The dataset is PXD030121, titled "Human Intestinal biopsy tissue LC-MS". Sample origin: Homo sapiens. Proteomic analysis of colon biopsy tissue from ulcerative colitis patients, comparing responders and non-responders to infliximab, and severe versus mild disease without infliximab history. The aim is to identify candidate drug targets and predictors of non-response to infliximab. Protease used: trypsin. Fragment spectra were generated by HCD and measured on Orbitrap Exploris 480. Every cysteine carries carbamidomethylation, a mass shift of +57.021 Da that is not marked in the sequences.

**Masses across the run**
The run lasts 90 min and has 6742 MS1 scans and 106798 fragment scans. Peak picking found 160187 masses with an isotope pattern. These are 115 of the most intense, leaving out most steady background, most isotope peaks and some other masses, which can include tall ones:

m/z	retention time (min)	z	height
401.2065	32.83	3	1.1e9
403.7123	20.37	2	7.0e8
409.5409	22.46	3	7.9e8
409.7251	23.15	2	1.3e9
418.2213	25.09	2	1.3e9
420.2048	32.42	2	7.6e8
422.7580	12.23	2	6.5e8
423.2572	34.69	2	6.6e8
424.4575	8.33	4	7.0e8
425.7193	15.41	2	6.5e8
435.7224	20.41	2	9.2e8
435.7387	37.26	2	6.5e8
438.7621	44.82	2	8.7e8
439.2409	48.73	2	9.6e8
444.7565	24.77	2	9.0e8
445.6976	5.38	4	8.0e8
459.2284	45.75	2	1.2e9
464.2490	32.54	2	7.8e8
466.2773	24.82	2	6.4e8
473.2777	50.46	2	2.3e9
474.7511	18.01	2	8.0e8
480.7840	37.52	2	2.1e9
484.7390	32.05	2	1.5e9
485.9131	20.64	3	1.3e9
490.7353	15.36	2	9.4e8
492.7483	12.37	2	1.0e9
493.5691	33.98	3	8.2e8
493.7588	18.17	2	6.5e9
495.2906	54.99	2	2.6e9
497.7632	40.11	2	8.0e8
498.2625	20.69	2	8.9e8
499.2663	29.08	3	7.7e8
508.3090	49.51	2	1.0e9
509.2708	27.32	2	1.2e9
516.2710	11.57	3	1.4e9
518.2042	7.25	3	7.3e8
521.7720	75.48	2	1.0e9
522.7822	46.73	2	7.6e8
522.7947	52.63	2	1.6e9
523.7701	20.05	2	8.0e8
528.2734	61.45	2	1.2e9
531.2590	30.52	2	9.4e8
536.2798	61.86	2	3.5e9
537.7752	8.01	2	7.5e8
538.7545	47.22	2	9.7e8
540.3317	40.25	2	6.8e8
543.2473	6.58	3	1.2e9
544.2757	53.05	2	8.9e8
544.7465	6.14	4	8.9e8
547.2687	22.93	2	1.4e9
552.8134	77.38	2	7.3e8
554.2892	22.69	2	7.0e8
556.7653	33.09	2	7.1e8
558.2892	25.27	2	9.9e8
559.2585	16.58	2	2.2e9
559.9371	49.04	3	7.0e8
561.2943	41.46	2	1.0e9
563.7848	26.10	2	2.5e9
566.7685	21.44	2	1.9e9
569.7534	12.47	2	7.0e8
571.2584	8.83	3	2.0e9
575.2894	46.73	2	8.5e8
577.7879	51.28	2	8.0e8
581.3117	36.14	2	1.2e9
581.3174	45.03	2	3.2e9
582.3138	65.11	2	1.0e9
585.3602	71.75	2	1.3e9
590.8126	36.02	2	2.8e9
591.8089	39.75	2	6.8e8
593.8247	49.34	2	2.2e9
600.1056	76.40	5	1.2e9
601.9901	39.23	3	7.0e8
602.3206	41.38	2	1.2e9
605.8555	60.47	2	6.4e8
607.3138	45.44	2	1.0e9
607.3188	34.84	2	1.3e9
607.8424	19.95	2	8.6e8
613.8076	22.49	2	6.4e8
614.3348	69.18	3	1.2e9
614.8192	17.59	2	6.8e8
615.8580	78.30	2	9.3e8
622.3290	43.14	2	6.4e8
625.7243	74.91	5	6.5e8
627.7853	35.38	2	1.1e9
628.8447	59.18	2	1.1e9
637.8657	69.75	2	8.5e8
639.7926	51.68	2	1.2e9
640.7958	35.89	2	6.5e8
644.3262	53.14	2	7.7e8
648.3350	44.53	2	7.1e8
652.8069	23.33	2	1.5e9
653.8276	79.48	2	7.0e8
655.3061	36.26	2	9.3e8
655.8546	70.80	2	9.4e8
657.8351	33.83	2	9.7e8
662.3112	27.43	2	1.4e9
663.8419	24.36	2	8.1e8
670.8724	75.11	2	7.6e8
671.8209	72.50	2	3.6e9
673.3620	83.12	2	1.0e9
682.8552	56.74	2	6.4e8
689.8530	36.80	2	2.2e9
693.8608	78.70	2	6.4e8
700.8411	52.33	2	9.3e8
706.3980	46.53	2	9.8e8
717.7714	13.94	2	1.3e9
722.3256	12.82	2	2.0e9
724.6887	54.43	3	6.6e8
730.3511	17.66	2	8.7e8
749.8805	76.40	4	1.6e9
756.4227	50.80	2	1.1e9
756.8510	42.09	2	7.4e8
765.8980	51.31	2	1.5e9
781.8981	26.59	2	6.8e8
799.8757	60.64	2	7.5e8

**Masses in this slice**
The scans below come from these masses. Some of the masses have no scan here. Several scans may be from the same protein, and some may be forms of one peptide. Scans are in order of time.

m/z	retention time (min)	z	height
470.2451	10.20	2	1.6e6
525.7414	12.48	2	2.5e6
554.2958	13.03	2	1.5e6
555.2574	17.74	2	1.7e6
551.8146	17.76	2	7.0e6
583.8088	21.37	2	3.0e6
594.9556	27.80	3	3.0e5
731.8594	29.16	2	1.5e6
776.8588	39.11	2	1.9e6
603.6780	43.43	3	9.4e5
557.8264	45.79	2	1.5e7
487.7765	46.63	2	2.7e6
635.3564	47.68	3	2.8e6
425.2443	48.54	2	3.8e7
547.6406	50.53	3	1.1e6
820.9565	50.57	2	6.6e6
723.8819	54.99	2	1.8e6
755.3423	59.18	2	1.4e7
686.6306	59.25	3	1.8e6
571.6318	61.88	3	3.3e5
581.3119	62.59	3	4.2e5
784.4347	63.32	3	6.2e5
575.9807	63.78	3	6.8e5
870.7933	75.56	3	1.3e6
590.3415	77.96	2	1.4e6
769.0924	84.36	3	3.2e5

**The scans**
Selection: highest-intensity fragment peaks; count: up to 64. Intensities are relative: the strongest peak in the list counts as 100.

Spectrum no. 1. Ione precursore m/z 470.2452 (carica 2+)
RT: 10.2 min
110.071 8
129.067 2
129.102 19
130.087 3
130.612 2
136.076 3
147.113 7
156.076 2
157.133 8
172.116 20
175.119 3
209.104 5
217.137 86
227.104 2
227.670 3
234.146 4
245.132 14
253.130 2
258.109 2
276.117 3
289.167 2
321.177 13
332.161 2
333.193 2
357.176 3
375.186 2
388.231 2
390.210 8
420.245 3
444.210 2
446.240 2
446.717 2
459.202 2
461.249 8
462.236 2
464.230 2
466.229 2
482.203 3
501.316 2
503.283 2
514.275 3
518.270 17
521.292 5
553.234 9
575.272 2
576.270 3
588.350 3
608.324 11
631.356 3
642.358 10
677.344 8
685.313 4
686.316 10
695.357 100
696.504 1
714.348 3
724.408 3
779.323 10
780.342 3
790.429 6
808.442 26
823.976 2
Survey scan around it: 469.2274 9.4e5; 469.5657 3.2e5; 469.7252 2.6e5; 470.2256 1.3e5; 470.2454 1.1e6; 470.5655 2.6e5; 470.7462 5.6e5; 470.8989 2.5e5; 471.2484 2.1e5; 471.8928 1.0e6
Peak annotations: 147.113 y1 | 234.146 y2 | 321.177 y3 | 420.245 y4 | 521.292 y5 | 608.324 y6 | 695.357 y7 | 808.442 y8 | 245.132 b2 | 332.161 b3 | 129.102 y1-H2O | 130.087 y1-NH3 | 503.283 y5-H2O | 677.344 y7-H2O | 790.429 y8-H2O | 217.137 a2 | 258.109 int(SST-H2O) | 276.117 int(SST) | 375.186 int(SSTV)
Match: MLSSTVSSK (confident, 99%)
Source protein: Phosphopentomutase (PGM2, Q96G03)

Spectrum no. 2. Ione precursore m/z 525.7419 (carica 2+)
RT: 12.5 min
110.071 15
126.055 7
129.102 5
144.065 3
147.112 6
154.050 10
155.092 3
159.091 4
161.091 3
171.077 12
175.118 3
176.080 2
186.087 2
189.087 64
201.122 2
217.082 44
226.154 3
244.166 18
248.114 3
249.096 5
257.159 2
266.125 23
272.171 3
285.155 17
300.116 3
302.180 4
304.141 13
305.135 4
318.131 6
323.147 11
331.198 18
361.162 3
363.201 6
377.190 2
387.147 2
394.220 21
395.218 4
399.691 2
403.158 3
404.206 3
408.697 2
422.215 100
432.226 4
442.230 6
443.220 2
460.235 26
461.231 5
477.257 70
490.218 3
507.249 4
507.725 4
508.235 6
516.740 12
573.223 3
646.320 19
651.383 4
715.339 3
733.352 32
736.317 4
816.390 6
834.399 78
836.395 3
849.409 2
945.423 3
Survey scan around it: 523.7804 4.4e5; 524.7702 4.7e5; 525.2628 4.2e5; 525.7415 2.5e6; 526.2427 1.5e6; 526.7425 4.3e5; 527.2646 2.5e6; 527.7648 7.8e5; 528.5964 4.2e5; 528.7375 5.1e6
Peak annotations: 147.112 y1 | 244.166 y2 | 331.198 y3 | 646.320 y5 | 733.352 y6 | 834.399 y7 | 217.082 b2 | 318.131 b3 | 129.102 y1-H2O | 226.154 y2-H2O | 442.230 y4-H2O | 715.339 y6-H2O | 816.390 y7-H2O | 408.697 y7-H2O 2+ | 945.423 y8-H2O | 300.116 b3-H2O | 387.147 b4-H2O | 189.087 a2 | 516.740 p-H2O 2+ | 403.158 int(SWE) | 159.091 imm. W
Match: SETSWESPK (confident, 99%)
Source protein: Protein LYRIC (MTDH, Q86UE4)

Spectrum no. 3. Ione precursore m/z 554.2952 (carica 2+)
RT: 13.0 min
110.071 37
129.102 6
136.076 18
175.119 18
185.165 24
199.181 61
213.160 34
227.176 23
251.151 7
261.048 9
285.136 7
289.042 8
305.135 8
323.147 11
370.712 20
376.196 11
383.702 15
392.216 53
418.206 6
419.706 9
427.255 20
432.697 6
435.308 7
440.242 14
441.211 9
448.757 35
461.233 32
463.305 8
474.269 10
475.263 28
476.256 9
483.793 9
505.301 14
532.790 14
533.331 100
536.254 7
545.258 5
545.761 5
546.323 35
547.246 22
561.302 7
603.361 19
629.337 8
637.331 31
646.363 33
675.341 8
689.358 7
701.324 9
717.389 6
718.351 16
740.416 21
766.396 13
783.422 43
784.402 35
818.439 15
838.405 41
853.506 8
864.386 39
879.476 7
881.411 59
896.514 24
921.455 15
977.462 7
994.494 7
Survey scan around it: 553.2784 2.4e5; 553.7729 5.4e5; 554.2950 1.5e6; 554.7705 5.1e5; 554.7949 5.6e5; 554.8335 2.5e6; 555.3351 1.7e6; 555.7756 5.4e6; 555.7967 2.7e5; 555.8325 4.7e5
Peak annotations: 175.119 y1 | 418.206 y3 | 547.246 y4 | 718.351 y5 | 881.411 y6 | 441.211 y6 2+ | 994.494 y7 | 227.176 b2 | 701.324 y5-NH3 | 864.386 y6-NH3 | 432.697 y6-NH3 2+ | 977.462 y7-NH3 | 199.181 a2 | 136.076 imm. Y
Match: IIYK[+43.0058]ENER (probable, 90%)
Source protein: Complement factor H (CFH, P08603)

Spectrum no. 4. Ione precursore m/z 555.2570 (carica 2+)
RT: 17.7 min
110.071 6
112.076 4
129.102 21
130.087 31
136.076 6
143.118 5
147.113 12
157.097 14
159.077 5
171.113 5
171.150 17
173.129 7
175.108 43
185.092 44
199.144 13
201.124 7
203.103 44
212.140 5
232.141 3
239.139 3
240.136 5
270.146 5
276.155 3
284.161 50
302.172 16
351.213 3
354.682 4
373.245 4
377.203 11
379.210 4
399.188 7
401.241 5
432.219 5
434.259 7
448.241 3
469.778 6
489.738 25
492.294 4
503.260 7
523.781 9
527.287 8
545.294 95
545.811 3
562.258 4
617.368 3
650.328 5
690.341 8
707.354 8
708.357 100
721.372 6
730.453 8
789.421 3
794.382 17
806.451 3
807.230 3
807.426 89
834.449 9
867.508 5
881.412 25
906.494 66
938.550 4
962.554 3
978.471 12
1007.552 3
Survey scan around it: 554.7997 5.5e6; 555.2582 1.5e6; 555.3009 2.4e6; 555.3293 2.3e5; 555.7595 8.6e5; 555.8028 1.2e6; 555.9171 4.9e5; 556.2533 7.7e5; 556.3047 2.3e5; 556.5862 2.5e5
Peak annotations: 232.141 y2 | 432.219 y4 | 503.260 y5 | 650.328 y6 | 707.354 y7 | 794.382 y8 | 881.412 y9 | 978.471 y10 | 489.738 y10 2+
Match: MPSSGFAAEGR (probable, 90%)
Source protein: BRISC complex subunit Abraxas 2 (ABRAXAS2, Q15018)

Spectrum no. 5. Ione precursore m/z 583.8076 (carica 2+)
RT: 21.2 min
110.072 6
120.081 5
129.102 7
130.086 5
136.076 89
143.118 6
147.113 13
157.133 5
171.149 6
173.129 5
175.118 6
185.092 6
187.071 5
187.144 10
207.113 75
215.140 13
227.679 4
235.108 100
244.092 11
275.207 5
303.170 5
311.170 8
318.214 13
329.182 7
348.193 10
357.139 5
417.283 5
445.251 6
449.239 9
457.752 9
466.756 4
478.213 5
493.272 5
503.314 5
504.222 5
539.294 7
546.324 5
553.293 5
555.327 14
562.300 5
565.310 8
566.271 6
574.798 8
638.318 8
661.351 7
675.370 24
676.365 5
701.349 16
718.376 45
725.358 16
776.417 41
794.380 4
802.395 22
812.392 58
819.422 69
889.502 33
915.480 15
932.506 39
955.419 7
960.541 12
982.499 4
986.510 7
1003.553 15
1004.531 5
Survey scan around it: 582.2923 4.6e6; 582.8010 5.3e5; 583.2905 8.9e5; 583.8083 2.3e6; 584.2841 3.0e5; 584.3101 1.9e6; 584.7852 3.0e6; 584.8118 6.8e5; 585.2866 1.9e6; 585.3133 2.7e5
Peak annotations: 147.113 y1 | 318.214 y2 | 417.283 y3 | 546.324 y4 | 661.351 y5 | 718.376 y6 | 819.422 y7 | 932.506 y8 | 466.756 y8 2+ | 1003.553 y9 | 235.108 b2 | 348.193 b3 | 449.239 b4 | 129.102 y1-H2O | 130.086 y1-NH3 | 701.349 y6-NH3 | 802.395 y7-NH3 | 915.480 y8-NH3 | 457.752 y8-H2O 2+ | 986.510 y9-NH3 | 493.272 y9-H2O 2+ | 207.113 a2 | 574.798 p-H2O 2+ | 187.144 int(LT-CO) | 215.140 int(LT) | 136.076 imm. Y
Match: YALTGDEVK[+43.0058]K (probable, 90%)
Source protein: Small ribosomal subunit protein eS4, X isoform (RPS4X, P62701) (or a close relative)

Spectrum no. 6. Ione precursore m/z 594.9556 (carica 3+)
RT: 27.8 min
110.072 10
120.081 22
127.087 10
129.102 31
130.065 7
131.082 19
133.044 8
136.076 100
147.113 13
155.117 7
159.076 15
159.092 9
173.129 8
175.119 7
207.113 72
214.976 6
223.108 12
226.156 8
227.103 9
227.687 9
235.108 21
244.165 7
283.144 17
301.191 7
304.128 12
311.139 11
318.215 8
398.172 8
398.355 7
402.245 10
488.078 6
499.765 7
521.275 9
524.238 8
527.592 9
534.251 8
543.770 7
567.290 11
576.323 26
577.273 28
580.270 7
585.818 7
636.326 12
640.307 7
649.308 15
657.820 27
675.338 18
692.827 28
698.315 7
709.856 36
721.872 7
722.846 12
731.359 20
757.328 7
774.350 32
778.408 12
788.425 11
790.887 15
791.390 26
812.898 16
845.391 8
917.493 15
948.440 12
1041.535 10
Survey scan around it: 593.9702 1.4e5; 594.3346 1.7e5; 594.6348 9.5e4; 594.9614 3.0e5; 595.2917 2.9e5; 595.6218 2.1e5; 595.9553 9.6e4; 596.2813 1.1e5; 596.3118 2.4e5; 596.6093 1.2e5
Peak annotations: 147.113 y1 | 318.215 y2 | 1041.535 y8 | 521.275 y8 2+ | 657.820 y10 2+ | 731.359 y11 2+ | 812.898 y12 2+ | 159.076 b2 | 129.102 y1-H2O | 301.191 y2-NH3 | 649.308 y10-NH3 2+ | 722.846 y11-NH3 2+ | 304.128 b3-H2O | 131.082 a2 | 398.172 int(SYF) | 110.072 imm. H | 120.081 imm. F | 133.044 imm. C(cam) | 136.076 imm. Y
Match: ASYFICHDQETIK[+43.0058]K (possible, 40%) or something else (possible, 60%)
Source protein: Phosphopentomutase (PGM2, Q96G03), if the peptide is right

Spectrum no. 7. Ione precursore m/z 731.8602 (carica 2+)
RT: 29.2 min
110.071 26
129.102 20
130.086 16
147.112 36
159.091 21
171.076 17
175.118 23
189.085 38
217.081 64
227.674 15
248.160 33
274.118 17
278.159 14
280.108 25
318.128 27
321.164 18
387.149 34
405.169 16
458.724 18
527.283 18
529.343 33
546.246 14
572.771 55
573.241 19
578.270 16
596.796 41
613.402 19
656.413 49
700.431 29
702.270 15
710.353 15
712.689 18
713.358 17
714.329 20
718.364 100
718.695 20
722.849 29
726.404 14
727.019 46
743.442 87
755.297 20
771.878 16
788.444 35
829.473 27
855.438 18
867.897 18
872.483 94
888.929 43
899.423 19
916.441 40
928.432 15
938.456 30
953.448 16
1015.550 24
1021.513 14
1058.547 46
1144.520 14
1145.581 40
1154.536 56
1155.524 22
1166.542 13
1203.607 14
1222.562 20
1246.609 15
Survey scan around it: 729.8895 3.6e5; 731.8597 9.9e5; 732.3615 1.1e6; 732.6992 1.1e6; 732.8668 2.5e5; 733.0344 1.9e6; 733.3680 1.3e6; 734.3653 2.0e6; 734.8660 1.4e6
Compared with scan 2, the neutral mass is about 412.24 Da heavier. Shared peaks include that scan's b2, b3 and y1. Moved by the same mass: scan 2's y2 to 656.413 (y5 here), y3 to 743.442 (y6 here), y5 to 1058.547 (y8 here), y6 to 1145.581 (y9 here).
Peak annotations: 147.112 y1 | 656.413 y5 | 743.442 y6 | 872.483 y7 | 1058.547 y8 | 1145.581 y9 | 217.081 b2 | 318.128 b3 | 405.169 b4 | 129.102 y1-H2O | 130.086 y1-NH3 | 726.404 y6-NH3 | 855.438 y7-NH3 | 387.149 b4-H2O | 573.241 b5-H2O | 702.270 b6-H2O | 189.085 a2 | 722.849 p-H2O 2+ | 159.091 imm. W
Match: SETSWESPK[+43.0058]QIK (probable, 90%)
Source protein: Protein LYRIC (MTDH, Q86UE4)

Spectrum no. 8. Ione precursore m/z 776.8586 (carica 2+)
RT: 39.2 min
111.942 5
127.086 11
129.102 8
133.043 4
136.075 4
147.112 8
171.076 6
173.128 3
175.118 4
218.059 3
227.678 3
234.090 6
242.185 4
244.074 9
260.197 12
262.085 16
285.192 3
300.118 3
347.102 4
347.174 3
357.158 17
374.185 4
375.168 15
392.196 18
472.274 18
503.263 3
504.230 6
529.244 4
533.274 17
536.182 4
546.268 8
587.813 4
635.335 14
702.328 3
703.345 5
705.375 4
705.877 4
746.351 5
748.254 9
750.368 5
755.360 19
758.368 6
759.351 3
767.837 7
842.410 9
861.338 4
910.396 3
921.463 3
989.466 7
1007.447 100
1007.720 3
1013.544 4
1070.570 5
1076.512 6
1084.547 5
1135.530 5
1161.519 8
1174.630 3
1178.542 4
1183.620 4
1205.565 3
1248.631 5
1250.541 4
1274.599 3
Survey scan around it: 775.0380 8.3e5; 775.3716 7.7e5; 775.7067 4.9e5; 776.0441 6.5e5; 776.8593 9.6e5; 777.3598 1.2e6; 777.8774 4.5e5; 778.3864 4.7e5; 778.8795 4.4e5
Peak annotations: 147.112 y1 | 260.197 y2 | 472.274 y4 | 635.335 y5 | 750.368 y6 | 910.396 y7 | 1007.447 y8 | 504.230 y8 2+ | 1178.542 y9 | 262.085 b2 | 375.168 b3 | 546.268 b4 | 129.102 y1-H2O | 242.185 y2-H2O | 1161.519 y9-NH3 | 1274.599 y10-NH3 | 244.074 b2-H2O | 357.158 b3-H2O | 529.244 b4-NH3 | 133.043 a1 | 234.090 a2 | 347.174 a3 | 285.192 int(LK[+43.0058]) | 536.182 int(PCDY) | 748.254 int(PCDYPD) | 136.075 imm. Y
Match: CTLK[+43.0058]PCDYPDIK (probable, 90%)
Source protein: Complement factor H (CFH, P08603)

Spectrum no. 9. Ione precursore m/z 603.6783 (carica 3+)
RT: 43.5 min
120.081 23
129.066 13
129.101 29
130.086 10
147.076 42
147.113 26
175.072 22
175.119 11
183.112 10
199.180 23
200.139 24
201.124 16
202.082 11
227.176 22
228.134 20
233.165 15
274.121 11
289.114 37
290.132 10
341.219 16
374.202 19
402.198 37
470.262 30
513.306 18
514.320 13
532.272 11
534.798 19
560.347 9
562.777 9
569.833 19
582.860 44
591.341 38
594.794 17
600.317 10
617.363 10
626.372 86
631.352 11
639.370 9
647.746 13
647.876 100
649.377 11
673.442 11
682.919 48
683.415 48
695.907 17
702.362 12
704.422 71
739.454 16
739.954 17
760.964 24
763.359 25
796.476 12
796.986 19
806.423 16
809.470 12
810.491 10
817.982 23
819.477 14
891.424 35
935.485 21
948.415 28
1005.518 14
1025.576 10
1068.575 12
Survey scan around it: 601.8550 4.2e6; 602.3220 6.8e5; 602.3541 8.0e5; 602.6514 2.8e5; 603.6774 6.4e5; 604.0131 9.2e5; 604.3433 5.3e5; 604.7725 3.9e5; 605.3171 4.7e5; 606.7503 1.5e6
Peak annotations: 147.113 y1 | 560.347 y4 | 673.442 y5 | 810.491 y6 | 1068.575 y8 | 534.798 y8 2+ | 591.341 y9 2+ | 647.876 y10 2+ | 704.422 y11 2+ | 760.964 y12 2+ | 817.982 y13 2+ | 175.072 b2 | 289.114 b3 | 402.198 b4 | 129.101 y1-H2O | 130.086 y1-NH3 | 639.370 y10-NH3 2+ | 695.907 y11-NH3 2+ | 809.470 y13-NH3 2+ | 147.076 a2 | 374.202 a4 | 341.219 int(NLI)
Match: SSNLIILEEHLK[+43.0058]NKK (possible, 50%) or SSNLIILEEHLKNK[+43.0058]K (unlikely, 35%)
These differ only in where the modification sits.
Source protein: Complement factor H (CFH, P08603)

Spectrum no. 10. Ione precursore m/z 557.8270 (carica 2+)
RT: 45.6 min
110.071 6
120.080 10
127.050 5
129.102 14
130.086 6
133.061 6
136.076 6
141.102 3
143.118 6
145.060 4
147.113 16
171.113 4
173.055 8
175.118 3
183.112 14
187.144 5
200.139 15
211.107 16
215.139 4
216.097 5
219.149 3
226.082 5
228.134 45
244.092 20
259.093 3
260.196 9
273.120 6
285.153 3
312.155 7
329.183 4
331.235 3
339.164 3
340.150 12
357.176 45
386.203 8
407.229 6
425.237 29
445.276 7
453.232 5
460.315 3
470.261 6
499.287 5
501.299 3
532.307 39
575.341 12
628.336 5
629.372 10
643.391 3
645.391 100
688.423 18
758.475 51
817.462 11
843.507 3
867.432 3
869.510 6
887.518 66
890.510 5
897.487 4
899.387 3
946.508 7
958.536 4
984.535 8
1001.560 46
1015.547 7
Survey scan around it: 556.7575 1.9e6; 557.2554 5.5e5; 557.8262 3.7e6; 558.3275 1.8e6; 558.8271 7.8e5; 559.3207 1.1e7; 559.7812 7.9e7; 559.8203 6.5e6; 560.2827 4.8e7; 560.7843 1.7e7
Peak annotations: 147.113 y1 | 260.196 y2 | 331.235 y3 | 445.276 y4 | 532.307 y5 | 645.391 y6 | 758.475 y7 | 887.518 y8 | 1001.560 y9 | 228.134 b2 | 357.176 b3 | 470.261 b4 | 129.102 y1-H2O | 130.086 y1-NH3 | 869.510 y8-H2O | 984.535 y9-NH3 | 211.107 b2-NH3 | 339.164 b3-H2O | 340.150 b3-NH3 | 453.232 b4-NH3 | 200.139 a2 | 329.183 a3 | 216.097 int(NE-CO) | 226.082 int(NE-H2O) | 244.092 int(NE) | 273.120 int(SNA) | 386.203 int(LSNA)
Match: INEILSNALK (confident, 99%)
Source protein: Heterogeneous nuclear ribonucleoprotein M (HNRNPM, P52272)
Likely also present: VGDTLNLNLR, 2+, precursor 557.81. Ions: 175.118 y1 | 629.372 y5 | 843.507 y7 | 958.536 y8 | 1015.547 y9

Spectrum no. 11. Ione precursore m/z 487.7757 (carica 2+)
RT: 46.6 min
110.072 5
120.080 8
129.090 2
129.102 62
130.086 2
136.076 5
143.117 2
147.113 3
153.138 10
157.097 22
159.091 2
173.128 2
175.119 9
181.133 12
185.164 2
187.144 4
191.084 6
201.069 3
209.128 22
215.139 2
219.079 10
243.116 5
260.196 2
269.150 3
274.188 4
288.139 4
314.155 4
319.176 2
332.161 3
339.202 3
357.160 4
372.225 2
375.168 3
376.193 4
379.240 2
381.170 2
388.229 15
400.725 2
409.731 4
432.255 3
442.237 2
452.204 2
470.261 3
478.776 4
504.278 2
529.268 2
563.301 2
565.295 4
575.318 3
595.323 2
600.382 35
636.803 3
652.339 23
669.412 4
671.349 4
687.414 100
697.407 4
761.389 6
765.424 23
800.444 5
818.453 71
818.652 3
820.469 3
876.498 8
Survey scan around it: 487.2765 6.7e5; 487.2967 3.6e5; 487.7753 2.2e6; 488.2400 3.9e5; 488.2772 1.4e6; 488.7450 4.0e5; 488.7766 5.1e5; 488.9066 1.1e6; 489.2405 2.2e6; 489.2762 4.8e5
Peak annotations: 175.119 y1 | 274.188 y2 | 388.229 y3 | 600.382 y5 | 687.414 y6 | 818.453 y7 | 409.731 y7 2+ | 157.097 b2 | 288.139 b3 | 375.168 b4 | 400.725 y7-H2O 2+ | 357.160 b4-H2O | 129.102 a2 | 191.084 int(MS-CO) | 201.069 int(MS-H2O) | 219.079 int(MS) | 314.155 int(MSL-H2O) | 332.161 int(MSL)
Match: GVMSLVNVR (confident, 99%)
Source protein: Rabankyrin-5 (ANKFY1, Q9P2R3)

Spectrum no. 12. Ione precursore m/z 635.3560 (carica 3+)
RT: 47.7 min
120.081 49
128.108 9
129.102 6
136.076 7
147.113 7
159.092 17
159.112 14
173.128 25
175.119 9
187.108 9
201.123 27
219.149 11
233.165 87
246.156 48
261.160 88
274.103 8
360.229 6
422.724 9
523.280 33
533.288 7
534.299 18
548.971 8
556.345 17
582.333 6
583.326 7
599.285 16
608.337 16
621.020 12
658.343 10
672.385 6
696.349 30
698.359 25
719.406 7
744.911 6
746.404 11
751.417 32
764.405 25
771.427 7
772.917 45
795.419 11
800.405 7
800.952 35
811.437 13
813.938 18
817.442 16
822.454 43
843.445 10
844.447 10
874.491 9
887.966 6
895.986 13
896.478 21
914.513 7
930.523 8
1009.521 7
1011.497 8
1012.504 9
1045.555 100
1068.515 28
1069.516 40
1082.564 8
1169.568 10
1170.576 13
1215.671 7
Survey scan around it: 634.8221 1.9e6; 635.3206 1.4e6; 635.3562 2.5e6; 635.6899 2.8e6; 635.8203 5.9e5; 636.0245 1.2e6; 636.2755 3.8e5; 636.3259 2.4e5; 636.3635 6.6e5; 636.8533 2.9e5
Peak annotations: 175.119 y1 | 246.156 y2 | 599.285 y5 | 698.359 y6 | 811.437 y7 | 1045.555 y9 | 523.280 y9 2+ | 1215.671 y11 | 608.337 y11 2+ | 772.917 y14 2+ | 822.454 y15 2+ | 895.986 y16 2+ | 261.160 b2 | 360.229 b3 | 764.405 y14-NH3 2+ | 813.938 y15-NH3 2+ | 233.165 a2 | 173.128 int(VT-CO) | 201.123 int(VT) | 120.081 imm. F
Match: IFVGTK[+43.0058]GIPHLVTHDAR (possible, 55%) or something else (possible, 45%)
Source protein: Small ribosomal subunit protein eS4, X isoform (RPS4X, P62701), if the peptide is right

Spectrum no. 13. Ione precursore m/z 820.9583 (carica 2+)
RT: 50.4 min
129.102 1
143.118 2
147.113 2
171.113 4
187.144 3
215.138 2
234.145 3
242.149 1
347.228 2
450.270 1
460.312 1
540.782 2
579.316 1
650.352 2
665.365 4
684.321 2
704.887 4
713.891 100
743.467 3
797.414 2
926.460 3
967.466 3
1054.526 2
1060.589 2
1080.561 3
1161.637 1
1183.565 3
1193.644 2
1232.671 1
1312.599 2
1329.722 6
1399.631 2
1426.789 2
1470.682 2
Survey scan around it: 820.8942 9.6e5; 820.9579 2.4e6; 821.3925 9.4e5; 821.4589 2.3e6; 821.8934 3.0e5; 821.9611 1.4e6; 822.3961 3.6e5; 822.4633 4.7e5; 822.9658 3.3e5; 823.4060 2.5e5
Peak annotations: 147.113 y1 | 234.145 y2 | 347.228 y3 | 460.312 y4 | 743.467 y7 | 1060.589 y10 | 1161.637 y11 | 1232.671 y12 | 1329.722 y13 | 665.365 y13 2+ | 1426.789 y14 | 713.891 y14 2+ | 215.138 b2 | 129.102 y1-H2O | 704.887 y14-H2O 2+ | 650.352 b7-H2O | 187.144 a2
Match: TLPPATSTEPSVILSK (confident, 99%)
Source protein: Protein LYRIC (MTDH, Q86UE4)

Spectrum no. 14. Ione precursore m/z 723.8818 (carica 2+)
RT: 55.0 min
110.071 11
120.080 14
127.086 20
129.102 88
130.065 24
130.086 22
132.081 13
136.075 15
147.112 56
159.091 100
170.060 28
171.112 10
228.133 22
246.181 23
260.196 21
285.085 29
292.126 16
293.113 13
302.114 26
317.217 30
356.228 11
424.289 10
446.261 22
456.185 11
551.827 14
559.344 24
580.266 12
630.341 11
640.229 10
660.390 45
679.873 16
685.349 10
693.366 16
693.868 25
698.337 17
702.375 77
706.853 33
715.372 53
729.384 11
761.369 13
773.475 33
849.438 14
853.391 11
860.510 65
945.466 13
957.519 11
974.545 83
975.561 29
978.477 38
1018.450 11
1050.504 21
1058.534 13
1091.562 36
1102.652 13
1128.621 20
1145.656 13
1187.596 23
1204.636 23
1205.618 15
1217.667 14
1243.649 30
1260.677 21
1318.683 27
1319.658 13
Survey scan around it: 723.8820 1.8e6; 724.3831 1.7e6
Peak annotations: 147.112 y1 | 246.181 y2 | 317.217 y3 | 446.261 y4 | 559.344 y5 | 660.390 y6 | 773.475 y7 | 860.510 y8 | 974.545 y9 | 1145.656 y10 | 1260.677 y11 | 302.114 b2 | 129.102 y1-H2O | 130.086 y1-NH3 | 957.519 y9-NH3 | 1128.621 y10-NH3 | 1243.649 y11-NH3 | 456.185 b3-NH3 | 715.372 p-NH3 2+ | 171.112 int(AV) | 159.091 imm. W
Match: WDK[+43.0058]NSLTLEAVK (probable, 90%)
Source protein: Phosphopentomutase (PGM2, Q96G03)

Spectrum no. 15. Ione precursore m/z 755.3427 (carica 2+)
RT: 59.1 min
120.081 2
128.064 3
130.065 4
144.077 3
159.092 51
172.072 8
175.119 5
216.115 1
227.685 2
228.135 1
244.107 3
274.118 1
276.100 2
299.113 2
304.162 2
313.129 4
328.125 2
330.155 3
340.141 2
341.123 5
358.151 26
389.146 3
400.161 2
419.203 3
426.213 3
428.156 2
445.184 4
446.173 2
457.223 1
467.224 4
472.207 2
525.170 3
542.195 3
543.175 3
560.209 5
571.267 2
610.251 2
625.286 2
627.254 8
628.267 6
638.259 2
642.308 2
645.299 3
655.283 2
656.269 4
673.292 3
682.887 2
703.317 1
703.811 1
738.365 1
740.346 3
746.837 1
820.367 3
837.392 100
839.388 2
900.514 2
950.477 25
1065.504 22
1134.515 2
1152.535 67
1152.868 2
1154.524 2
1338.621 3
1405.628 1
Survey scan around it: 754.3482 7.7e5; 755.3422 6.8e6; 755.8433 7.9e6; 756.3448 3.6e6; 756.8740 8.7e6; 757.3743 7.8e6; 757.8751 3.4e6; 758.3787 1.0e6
Peak annotations: 175.119 y1 | 304.162 y2 | 467.224 y3 | 627.254 y4 | 740.346 y5 | 837.392 y6 | 419.203 y6 2+ | 950.477 y7 | 1065.504 y8 | 1152.535 y9 | 1338.621 y10 | 172.072 b2 | 358.151 b3 | 445.184 b4 | 560.209 b5 | 673.292 b6 | 820.367 y6-NH3 | 1134.515 y9-H2O | 340.141 b3-H2O | 341.123 b3-NH3 | 428.156 b4-NH3 | 542.195 b5-H2O | 655.283 b6-H2O | 656.269 b6-NH3 | 144.077 a2 | 330.155 a3 | 645.299 a6 | 216.115 int(GW-CO) | 244.107 int(GW) | 274.118 int(WS) | 389.146 int(WSD) | 159.092 imm. W
Match: NGWSDLPICYER (confident, 99%)
Source protein: Complement factor H (CFH, P08603)

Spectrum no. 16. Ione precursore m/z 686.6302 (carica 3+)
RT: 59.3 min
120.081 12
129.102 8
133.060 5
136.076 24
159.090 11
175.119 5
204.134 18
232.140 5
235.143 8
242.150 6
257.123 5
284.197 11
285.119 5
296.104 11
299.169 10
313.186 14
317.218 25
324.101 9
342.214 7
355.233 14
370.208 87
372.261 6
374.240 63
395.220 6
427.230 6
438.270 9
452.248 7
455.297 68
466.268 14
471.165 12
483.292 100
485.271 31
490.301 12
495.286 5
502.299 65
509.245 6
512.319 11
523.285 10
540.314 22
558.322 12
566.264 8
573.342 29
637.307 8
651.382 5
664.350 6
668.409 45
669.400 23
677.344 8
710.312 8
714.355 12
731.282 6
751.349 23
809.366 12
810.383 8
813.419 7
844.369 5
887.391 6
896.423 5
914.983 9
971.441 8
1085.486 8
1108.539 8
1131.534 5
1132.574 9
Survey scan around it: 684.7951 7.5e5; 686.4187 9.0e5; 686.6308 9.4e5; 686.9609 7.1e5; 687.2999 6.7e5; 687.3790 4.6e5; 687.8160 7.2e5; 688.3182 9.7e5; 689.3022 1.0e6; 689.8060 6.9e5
Peak annotations: 175.119 y1 | 232.140 y2 | 509.245 y4 | 637.307 y5 | 751.349 y6 | 971.441 y8 | 1085.486 y9 | 324.101 b2 | 471.165 b3 | 731.282 b5 | 844.369 b6 | 296.104 a2 | 120.081 imm. F | 136.076 imm. Y
Match: CYFPYLENGYNQNYGR (probable, 90%)
Source protein: Complement factor H (CFH, P08603) (or a close relative)

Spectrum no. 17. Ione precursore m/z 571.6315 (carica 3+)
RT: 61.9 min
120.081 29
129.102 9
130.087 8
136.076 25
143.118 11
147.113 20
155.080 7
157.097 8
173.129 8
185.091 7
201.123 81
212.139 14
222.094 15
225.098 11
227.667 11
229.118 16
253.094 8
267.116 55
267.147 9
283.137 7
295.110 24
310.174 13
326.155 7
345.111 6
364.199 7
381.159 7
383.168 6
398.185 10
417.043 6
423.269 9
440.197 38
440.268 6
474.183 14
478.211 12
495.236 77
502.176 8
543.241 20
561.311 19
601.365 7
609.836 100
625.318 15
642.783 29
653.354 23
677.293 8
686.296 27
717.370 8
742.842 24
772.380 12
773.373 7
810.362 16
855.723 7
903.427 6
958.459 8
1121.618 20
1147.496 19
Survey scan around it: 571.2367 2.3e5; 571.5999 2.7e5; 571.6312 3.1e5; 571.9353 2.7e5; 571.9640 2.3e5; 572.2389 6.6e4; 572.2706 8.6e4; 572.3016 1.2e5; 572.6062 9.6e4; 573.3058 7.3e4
Peak annotations: 147.113 y1 | 1121.618 y10 | 561.311 y10 2+ | 609.836 y11 2+ | 653.354 y12 2+ | 295.110 b2 | 495.236 b4 | 129.102 y1-H2O | 130.087 y1-NH3 | 267.116 a2 | 136.076 imm. Y
Match: MYLSPPSIHCLGPIK (probable, 90%)
Source protein: Vam6/Vps39-like protein (VPS39, Q96JC1)
Likely also present: DLISHDEMFSDIYK, 3+, precursor 571.60. Ions: 229.118 b2 | 310.174 y2 | 625.318 y5 | 810.362 b7 | 903.427 y7 | 1147.496 y9

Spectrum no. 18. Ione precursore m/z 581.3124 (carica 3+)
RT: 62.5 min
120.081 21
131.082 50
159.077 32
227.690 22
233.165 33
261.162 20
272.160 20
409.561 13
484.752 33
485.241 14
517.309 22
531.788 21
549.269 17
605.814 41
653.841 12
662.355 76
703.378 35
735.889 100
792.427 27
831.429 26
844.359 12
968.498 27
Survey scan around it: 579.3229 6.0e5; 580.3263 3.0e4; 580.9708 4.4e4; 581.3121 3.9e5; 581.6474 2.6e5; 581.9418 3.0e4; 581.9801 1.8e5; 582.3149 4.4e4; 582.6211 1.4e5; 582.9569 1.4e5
Peak annotations: no ion series assigned
Match: unassigned

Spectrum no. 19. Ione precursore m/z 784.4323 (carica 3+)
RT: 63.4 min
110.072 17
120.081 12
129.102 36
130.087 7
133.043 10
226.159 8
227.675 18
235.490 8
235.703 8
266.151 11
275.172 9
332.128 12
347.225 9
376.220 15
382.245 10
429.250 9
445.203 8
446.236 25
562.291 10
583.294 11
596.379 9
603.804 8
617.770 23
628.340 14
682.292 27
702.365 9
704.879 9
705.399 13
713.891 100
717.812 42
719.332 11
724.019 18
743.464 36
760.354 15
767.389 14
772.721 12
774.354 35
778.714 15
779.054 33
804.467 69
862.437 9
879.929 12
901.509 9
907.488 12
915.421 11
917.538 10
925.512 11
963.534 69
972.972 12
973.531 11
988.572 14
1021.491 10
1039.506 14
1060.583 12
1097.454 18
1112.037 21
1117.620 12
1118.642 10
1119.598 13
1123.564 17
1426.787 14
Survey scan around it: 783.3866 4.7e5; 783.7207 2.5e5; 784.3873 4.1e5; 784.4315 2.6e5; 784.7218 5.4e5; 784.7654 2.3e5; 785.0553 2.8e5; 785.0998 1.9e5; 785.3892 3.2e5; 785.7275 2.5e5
Peak annotations: 347.225 y3 | 743.464 y7 | 1060.583 y10 | 1426.787 y14 | 713.891 y14 2+ | 925.512 b8 | 1119.598 b10 | 129.102 y1-H2O | 130.087 y1-NH3 | 704.879 y14-H2O 2+ | 907.488 b8-H2O | 266.151 int(PPA) | 382.245 int(PIK[+43.0058]) | 596.379 int(PIK[+43.0058]TL)
Match: NSQPIK[+43.0058]TLPPATSTEPSVILSK (possible, 40%) or something else (possible, 60%)
Source protein: Protein LYRIC (MTDH, Q86UE4), if the peptide is right

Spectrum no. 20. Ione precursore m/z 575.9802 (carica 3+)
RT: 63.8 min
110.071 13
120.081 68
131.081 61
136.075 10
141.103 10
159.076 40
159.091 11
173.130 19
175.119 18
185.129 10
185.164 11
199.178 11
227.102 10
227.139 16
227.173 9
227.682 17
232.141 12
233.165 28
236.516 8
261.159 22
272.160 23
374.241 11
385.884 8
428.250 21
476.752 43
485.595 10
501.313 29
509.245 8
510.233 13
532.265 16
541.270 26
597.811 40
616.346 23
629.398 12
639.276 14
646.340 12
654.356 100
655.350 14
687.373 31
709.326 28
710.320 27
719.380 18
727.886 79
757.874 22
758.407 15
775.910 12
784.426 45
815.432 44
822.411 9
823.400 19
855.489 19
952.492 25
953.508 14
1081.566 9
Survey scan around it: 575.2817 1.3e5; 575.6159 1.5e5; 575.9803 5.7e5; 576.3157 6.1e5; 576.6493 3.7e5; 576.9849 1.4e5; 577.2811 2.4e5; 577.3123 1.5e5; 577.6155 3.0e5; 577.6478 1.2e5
Peak annotations: 175.119 y1 | 501.313 y4 | 616.346 y5 | 687.373 y6 | 815.432 y7 | 952.492 y8 | 476.752 y8 2+ | 541.270 y9 2+ | 597.811 y10 2+ | 654.356 y11 2+ | 727.886 y12 2+ | 485.595 y12 3+ | 784.426 y13 2+ | 159.076 b2 | 272.160 b3 | 532.265 y9-H2O 2+ | 719.380 y12-NH3 2+ | 775.910 y13-NH3 2+ | 131.081 a2 | 185.129 int(AL) | 199.178 int(LL-CO) | 227.173 int(LL) | 233.165 int(LF-CO) | 261.159 int(LF) | 374.241 int(LFL) | 110.071 imm. H | 120.081 imm. F
Match: SALFLLEHQADINVR (confident, 99%)
Source protein: Rabankyrin-5 (ANKFY1, Q9P2R3)

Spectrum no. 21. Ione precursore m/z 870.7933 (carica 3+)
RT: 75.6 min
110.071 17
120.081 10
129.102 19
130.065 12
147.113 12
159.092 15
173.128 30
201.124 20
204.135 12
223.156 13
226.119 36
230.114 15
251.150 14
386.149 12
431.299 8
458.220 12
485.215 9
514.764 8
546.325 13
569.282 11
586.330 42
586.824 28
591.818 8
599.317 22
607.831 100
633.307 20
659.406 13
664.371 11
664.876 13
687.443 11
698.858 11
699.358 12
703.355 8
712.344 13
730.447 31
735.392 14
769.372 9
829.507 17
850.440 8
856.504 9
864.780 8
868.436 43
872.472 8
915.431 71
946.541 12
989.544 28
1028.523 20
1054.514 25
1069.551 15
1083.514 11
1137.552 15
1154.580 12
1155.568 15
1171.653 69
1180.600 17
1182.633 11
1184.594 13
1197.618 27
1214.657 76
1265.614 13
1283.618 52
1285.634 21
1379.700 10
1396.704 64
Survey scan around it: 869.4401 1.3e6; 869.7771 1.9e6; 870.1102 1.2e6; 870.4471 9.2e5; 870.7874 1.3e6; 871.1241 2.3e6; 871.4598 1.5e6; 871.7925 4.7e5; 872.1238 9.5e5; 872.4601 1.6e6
Peak annotations: 147.113 y1 | 431.299 y3 | 546.325 y4 | 659.406 y5 | 730.447 y6 | 829.507 y7 | 989.544 y8 | 1214.657 y10 | 607.831 y10 2+ | 664.371 y11 2+ | 201.124 b2 | 712.344 b6 | 769.372 b7 | 868.436 b8 | 1054.514 b9 | 1155.568 b10 | 1283.618 b11 | 1396.704 b12 | 698.858 b12 2+ | 129.102 y1-H2O | 1197.618 y10-NH3 | 599.317 y10-NH3 2+ | 1137.552 b10-H2O | 569.282 b10-H2O 2+ | 1265.614 b11-H2O | 633.307 b11-H2O 2+ | 173.128 a2 | 864.780 p-H2O 3+ | 223.156 int(IH-CO) | 226.119 int(PQ) | 230.114 int(TQ) | 251.150 int(IH) | 386.149 int(PQC) | 485.215 int(PQCV) | 110.071 imm. H | 159.092 imm. W | 664.876 y11 2+ isotope | 699.358 b12 2+ isotope
Match: SITCIHGVWTQLPQCVAIDK[+43.0058]LK (probable, 90%)
Source protein: Complement factor H (CFH, P08603)

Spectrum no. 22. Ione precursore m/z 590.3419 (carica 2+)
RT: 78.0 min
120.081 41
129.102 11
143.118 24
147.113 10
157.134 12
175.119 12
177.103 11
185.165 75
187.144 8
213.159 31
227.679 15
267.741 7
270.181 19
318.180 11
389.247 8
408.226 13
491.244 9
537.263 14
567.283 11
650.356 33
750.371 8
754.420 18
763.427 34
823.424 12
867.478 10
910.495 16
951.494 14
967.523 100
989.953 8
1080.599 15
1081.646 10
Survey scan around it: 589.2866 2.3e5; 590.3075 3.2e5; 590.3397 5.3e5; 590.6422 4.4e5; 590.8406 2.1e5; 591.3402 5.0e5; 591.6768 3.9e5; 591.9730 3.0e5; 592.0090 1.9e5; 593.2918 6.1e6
Peak annotations: 147.113 y1 | 408.226 y3 | 537.263 y4 | 650.356 y5 | 763.427 y6 | 910.495 y7 | 967.523 y8 | 1080.599 y9 | 213.159 b2 | 270.181 b3 | 129.102 y1-H2O | 185.165 a2 | 318.180 int(LGF) | 120.081 imm. F
Match: VLGFLIENFK (confident, 99%)
Source protein: Vam6/Vps39-like protein (VPS39, Q96JC1)

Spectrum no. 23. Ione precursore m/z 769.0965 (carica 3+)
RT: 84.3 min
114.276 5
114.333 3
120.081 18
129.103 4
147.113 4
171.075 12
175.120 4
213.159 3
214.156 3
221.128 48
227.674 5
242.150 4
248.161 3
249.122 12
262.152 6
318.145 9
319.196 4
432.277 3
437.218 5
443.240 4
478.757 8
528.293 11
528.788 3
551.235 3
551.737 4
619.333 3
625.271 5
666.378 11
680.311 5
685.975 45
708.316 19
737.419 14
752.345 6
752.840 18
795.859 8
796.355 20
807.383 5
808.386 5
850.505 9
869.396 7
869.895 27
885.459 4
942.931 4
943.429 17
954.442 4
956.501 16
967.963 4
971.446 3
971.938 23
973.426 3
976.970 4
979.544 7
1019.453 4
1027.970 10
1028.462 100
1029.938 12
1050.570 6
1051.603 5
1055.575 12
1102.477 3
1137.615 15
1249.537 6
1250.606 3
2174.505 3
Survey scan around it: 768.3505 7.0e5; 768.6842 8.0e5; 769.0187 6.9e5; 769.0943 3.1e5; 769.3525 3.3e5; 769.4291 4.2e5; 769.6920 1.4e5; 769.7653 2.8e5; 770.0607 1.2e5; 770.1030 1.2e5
Peak annotations: 147.113 y1 | 248.161 y2 | 319.196 y3 | 432.277 y4 | 666.378 y6 | 737.419 y7 | 850.505 y8 | 979.544 y9 | 1050.570 y10 | 1137.615 y11 | 213.159 b2 | 885.459 b9 | 443.240 b9 2+ | 956.501 b10 | 478.757 b10 2+ | 1055.575 b11 | 528.293 b11 2+ | 129.103 y1-H2O | 619.333 b13-H2O 2+ | 242.150 int(AAV) | 120.081 imm. F
Match: VLDKDGVSAAVISAELASFLATK (confident, 99%)
Source protein: Phosphopentomutase (PGM2, Q96G03)

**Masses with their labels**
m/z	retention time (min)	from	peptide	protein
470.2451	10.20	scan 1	MLSSTVSSK	PGM2
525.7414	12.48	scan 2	SETSWESPK	MTDH
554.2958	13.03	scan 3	IIYK[+43.0058]ENER	CFH
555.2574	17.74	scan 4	MPSSGFAAEGR	ABRAXAS2
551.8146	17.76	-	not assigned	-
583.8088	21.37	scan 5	YALTGDEVK[+43.0058]K	RPS4X (or a close relative)
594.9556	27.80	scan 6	ASYFICHDQETIK[+43.0058]K (only a guess)	PGM2, if the peptide is right
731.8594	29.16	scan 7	SETSWESPK[+43.0058]QIK	MTDH
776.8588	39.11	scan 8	CTLK[+43.0058]PCDYPDIK	CFH
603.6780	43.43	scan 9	SSNLIILEEHLK[+43.0058]NKK (site uncertain)	CFH
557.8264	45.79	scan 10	INEILSNALK	HNRNPM
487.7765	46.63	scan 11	GVMSLVNVR	ANKFY1
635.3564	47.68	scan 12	IFVGTK[+43.0058]GIPHLVTHDAR (uncertain)	RPS4X, if the peptide is right
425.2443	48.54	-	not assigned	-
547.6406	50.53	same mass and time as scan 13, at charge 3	TLPPATSTEPSVILSK	MTDH
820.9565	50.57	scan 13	TLPPATSTEPSVILSK	MTDH
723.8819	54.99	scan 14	WDK[+43.0058]NSLTLEAVK	PGM2
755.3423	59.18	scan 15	NGWSDLPICYER	CFH
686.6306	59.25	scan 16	CYFPYLENGYNQNYGR	CFH (or a close relative)
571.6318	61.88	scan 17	MYLSPPSIHCLGPIK	VPS39
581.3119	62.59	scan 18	not assigned	-
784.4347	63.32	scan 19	NSQPIK[+43.0058]TLPPATSTEPSVILSK (only a guess)	MTDH, if the peptide is right
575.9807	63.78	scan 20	SALFLLEHQADINVR	ANKFY1
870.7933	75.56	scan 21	SITCIHGVWTQLPQCVAIDK[+43.0058]LK	CFH
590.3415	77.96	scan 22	VLGFLIENFK	VPS39
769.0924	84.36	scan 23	VLDKDGVSAAVISAELASFLATK	PGM2

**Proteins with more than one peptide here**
- Scans 1, 14 and 23: 3 peptides of Phosphopentomutase (PGM2, Q96G03). These scans cover residues 25-36, 374-382 and 435-457 of its 612 residues. Scan 6 may belong here too.
- Scans 2, 7 and 13: 3 peptides of Protein LYRIC (MTDH, Q86UE4). These scans cover residues 511-526 and 562-573 of its 582 residues. Scan 19 may belong here too.
- Scans 3, 8, 9, 15, 16 and 21: 6 peptides of Complement factor H (CFH, P08603). These scans cover residues 225-232, 320-331, 389-404, 556-567, 730-751 and 755-769 of its 1231 residues. 1 of the peptides could also come from a close relative.
- Scans 11 and 20: 2 peptides of Rabankyrin-5 (ANKFY1, Q9P2R3). These scans cover residues 157-165 and 637-651 of its 1169 residues.
- Scans 17 and 22: 2 peptides of Vam6/Vps39-like protein (VPS39, Q96JC1). These scans cover residues 588-597 and 744-758 of its 886 residues.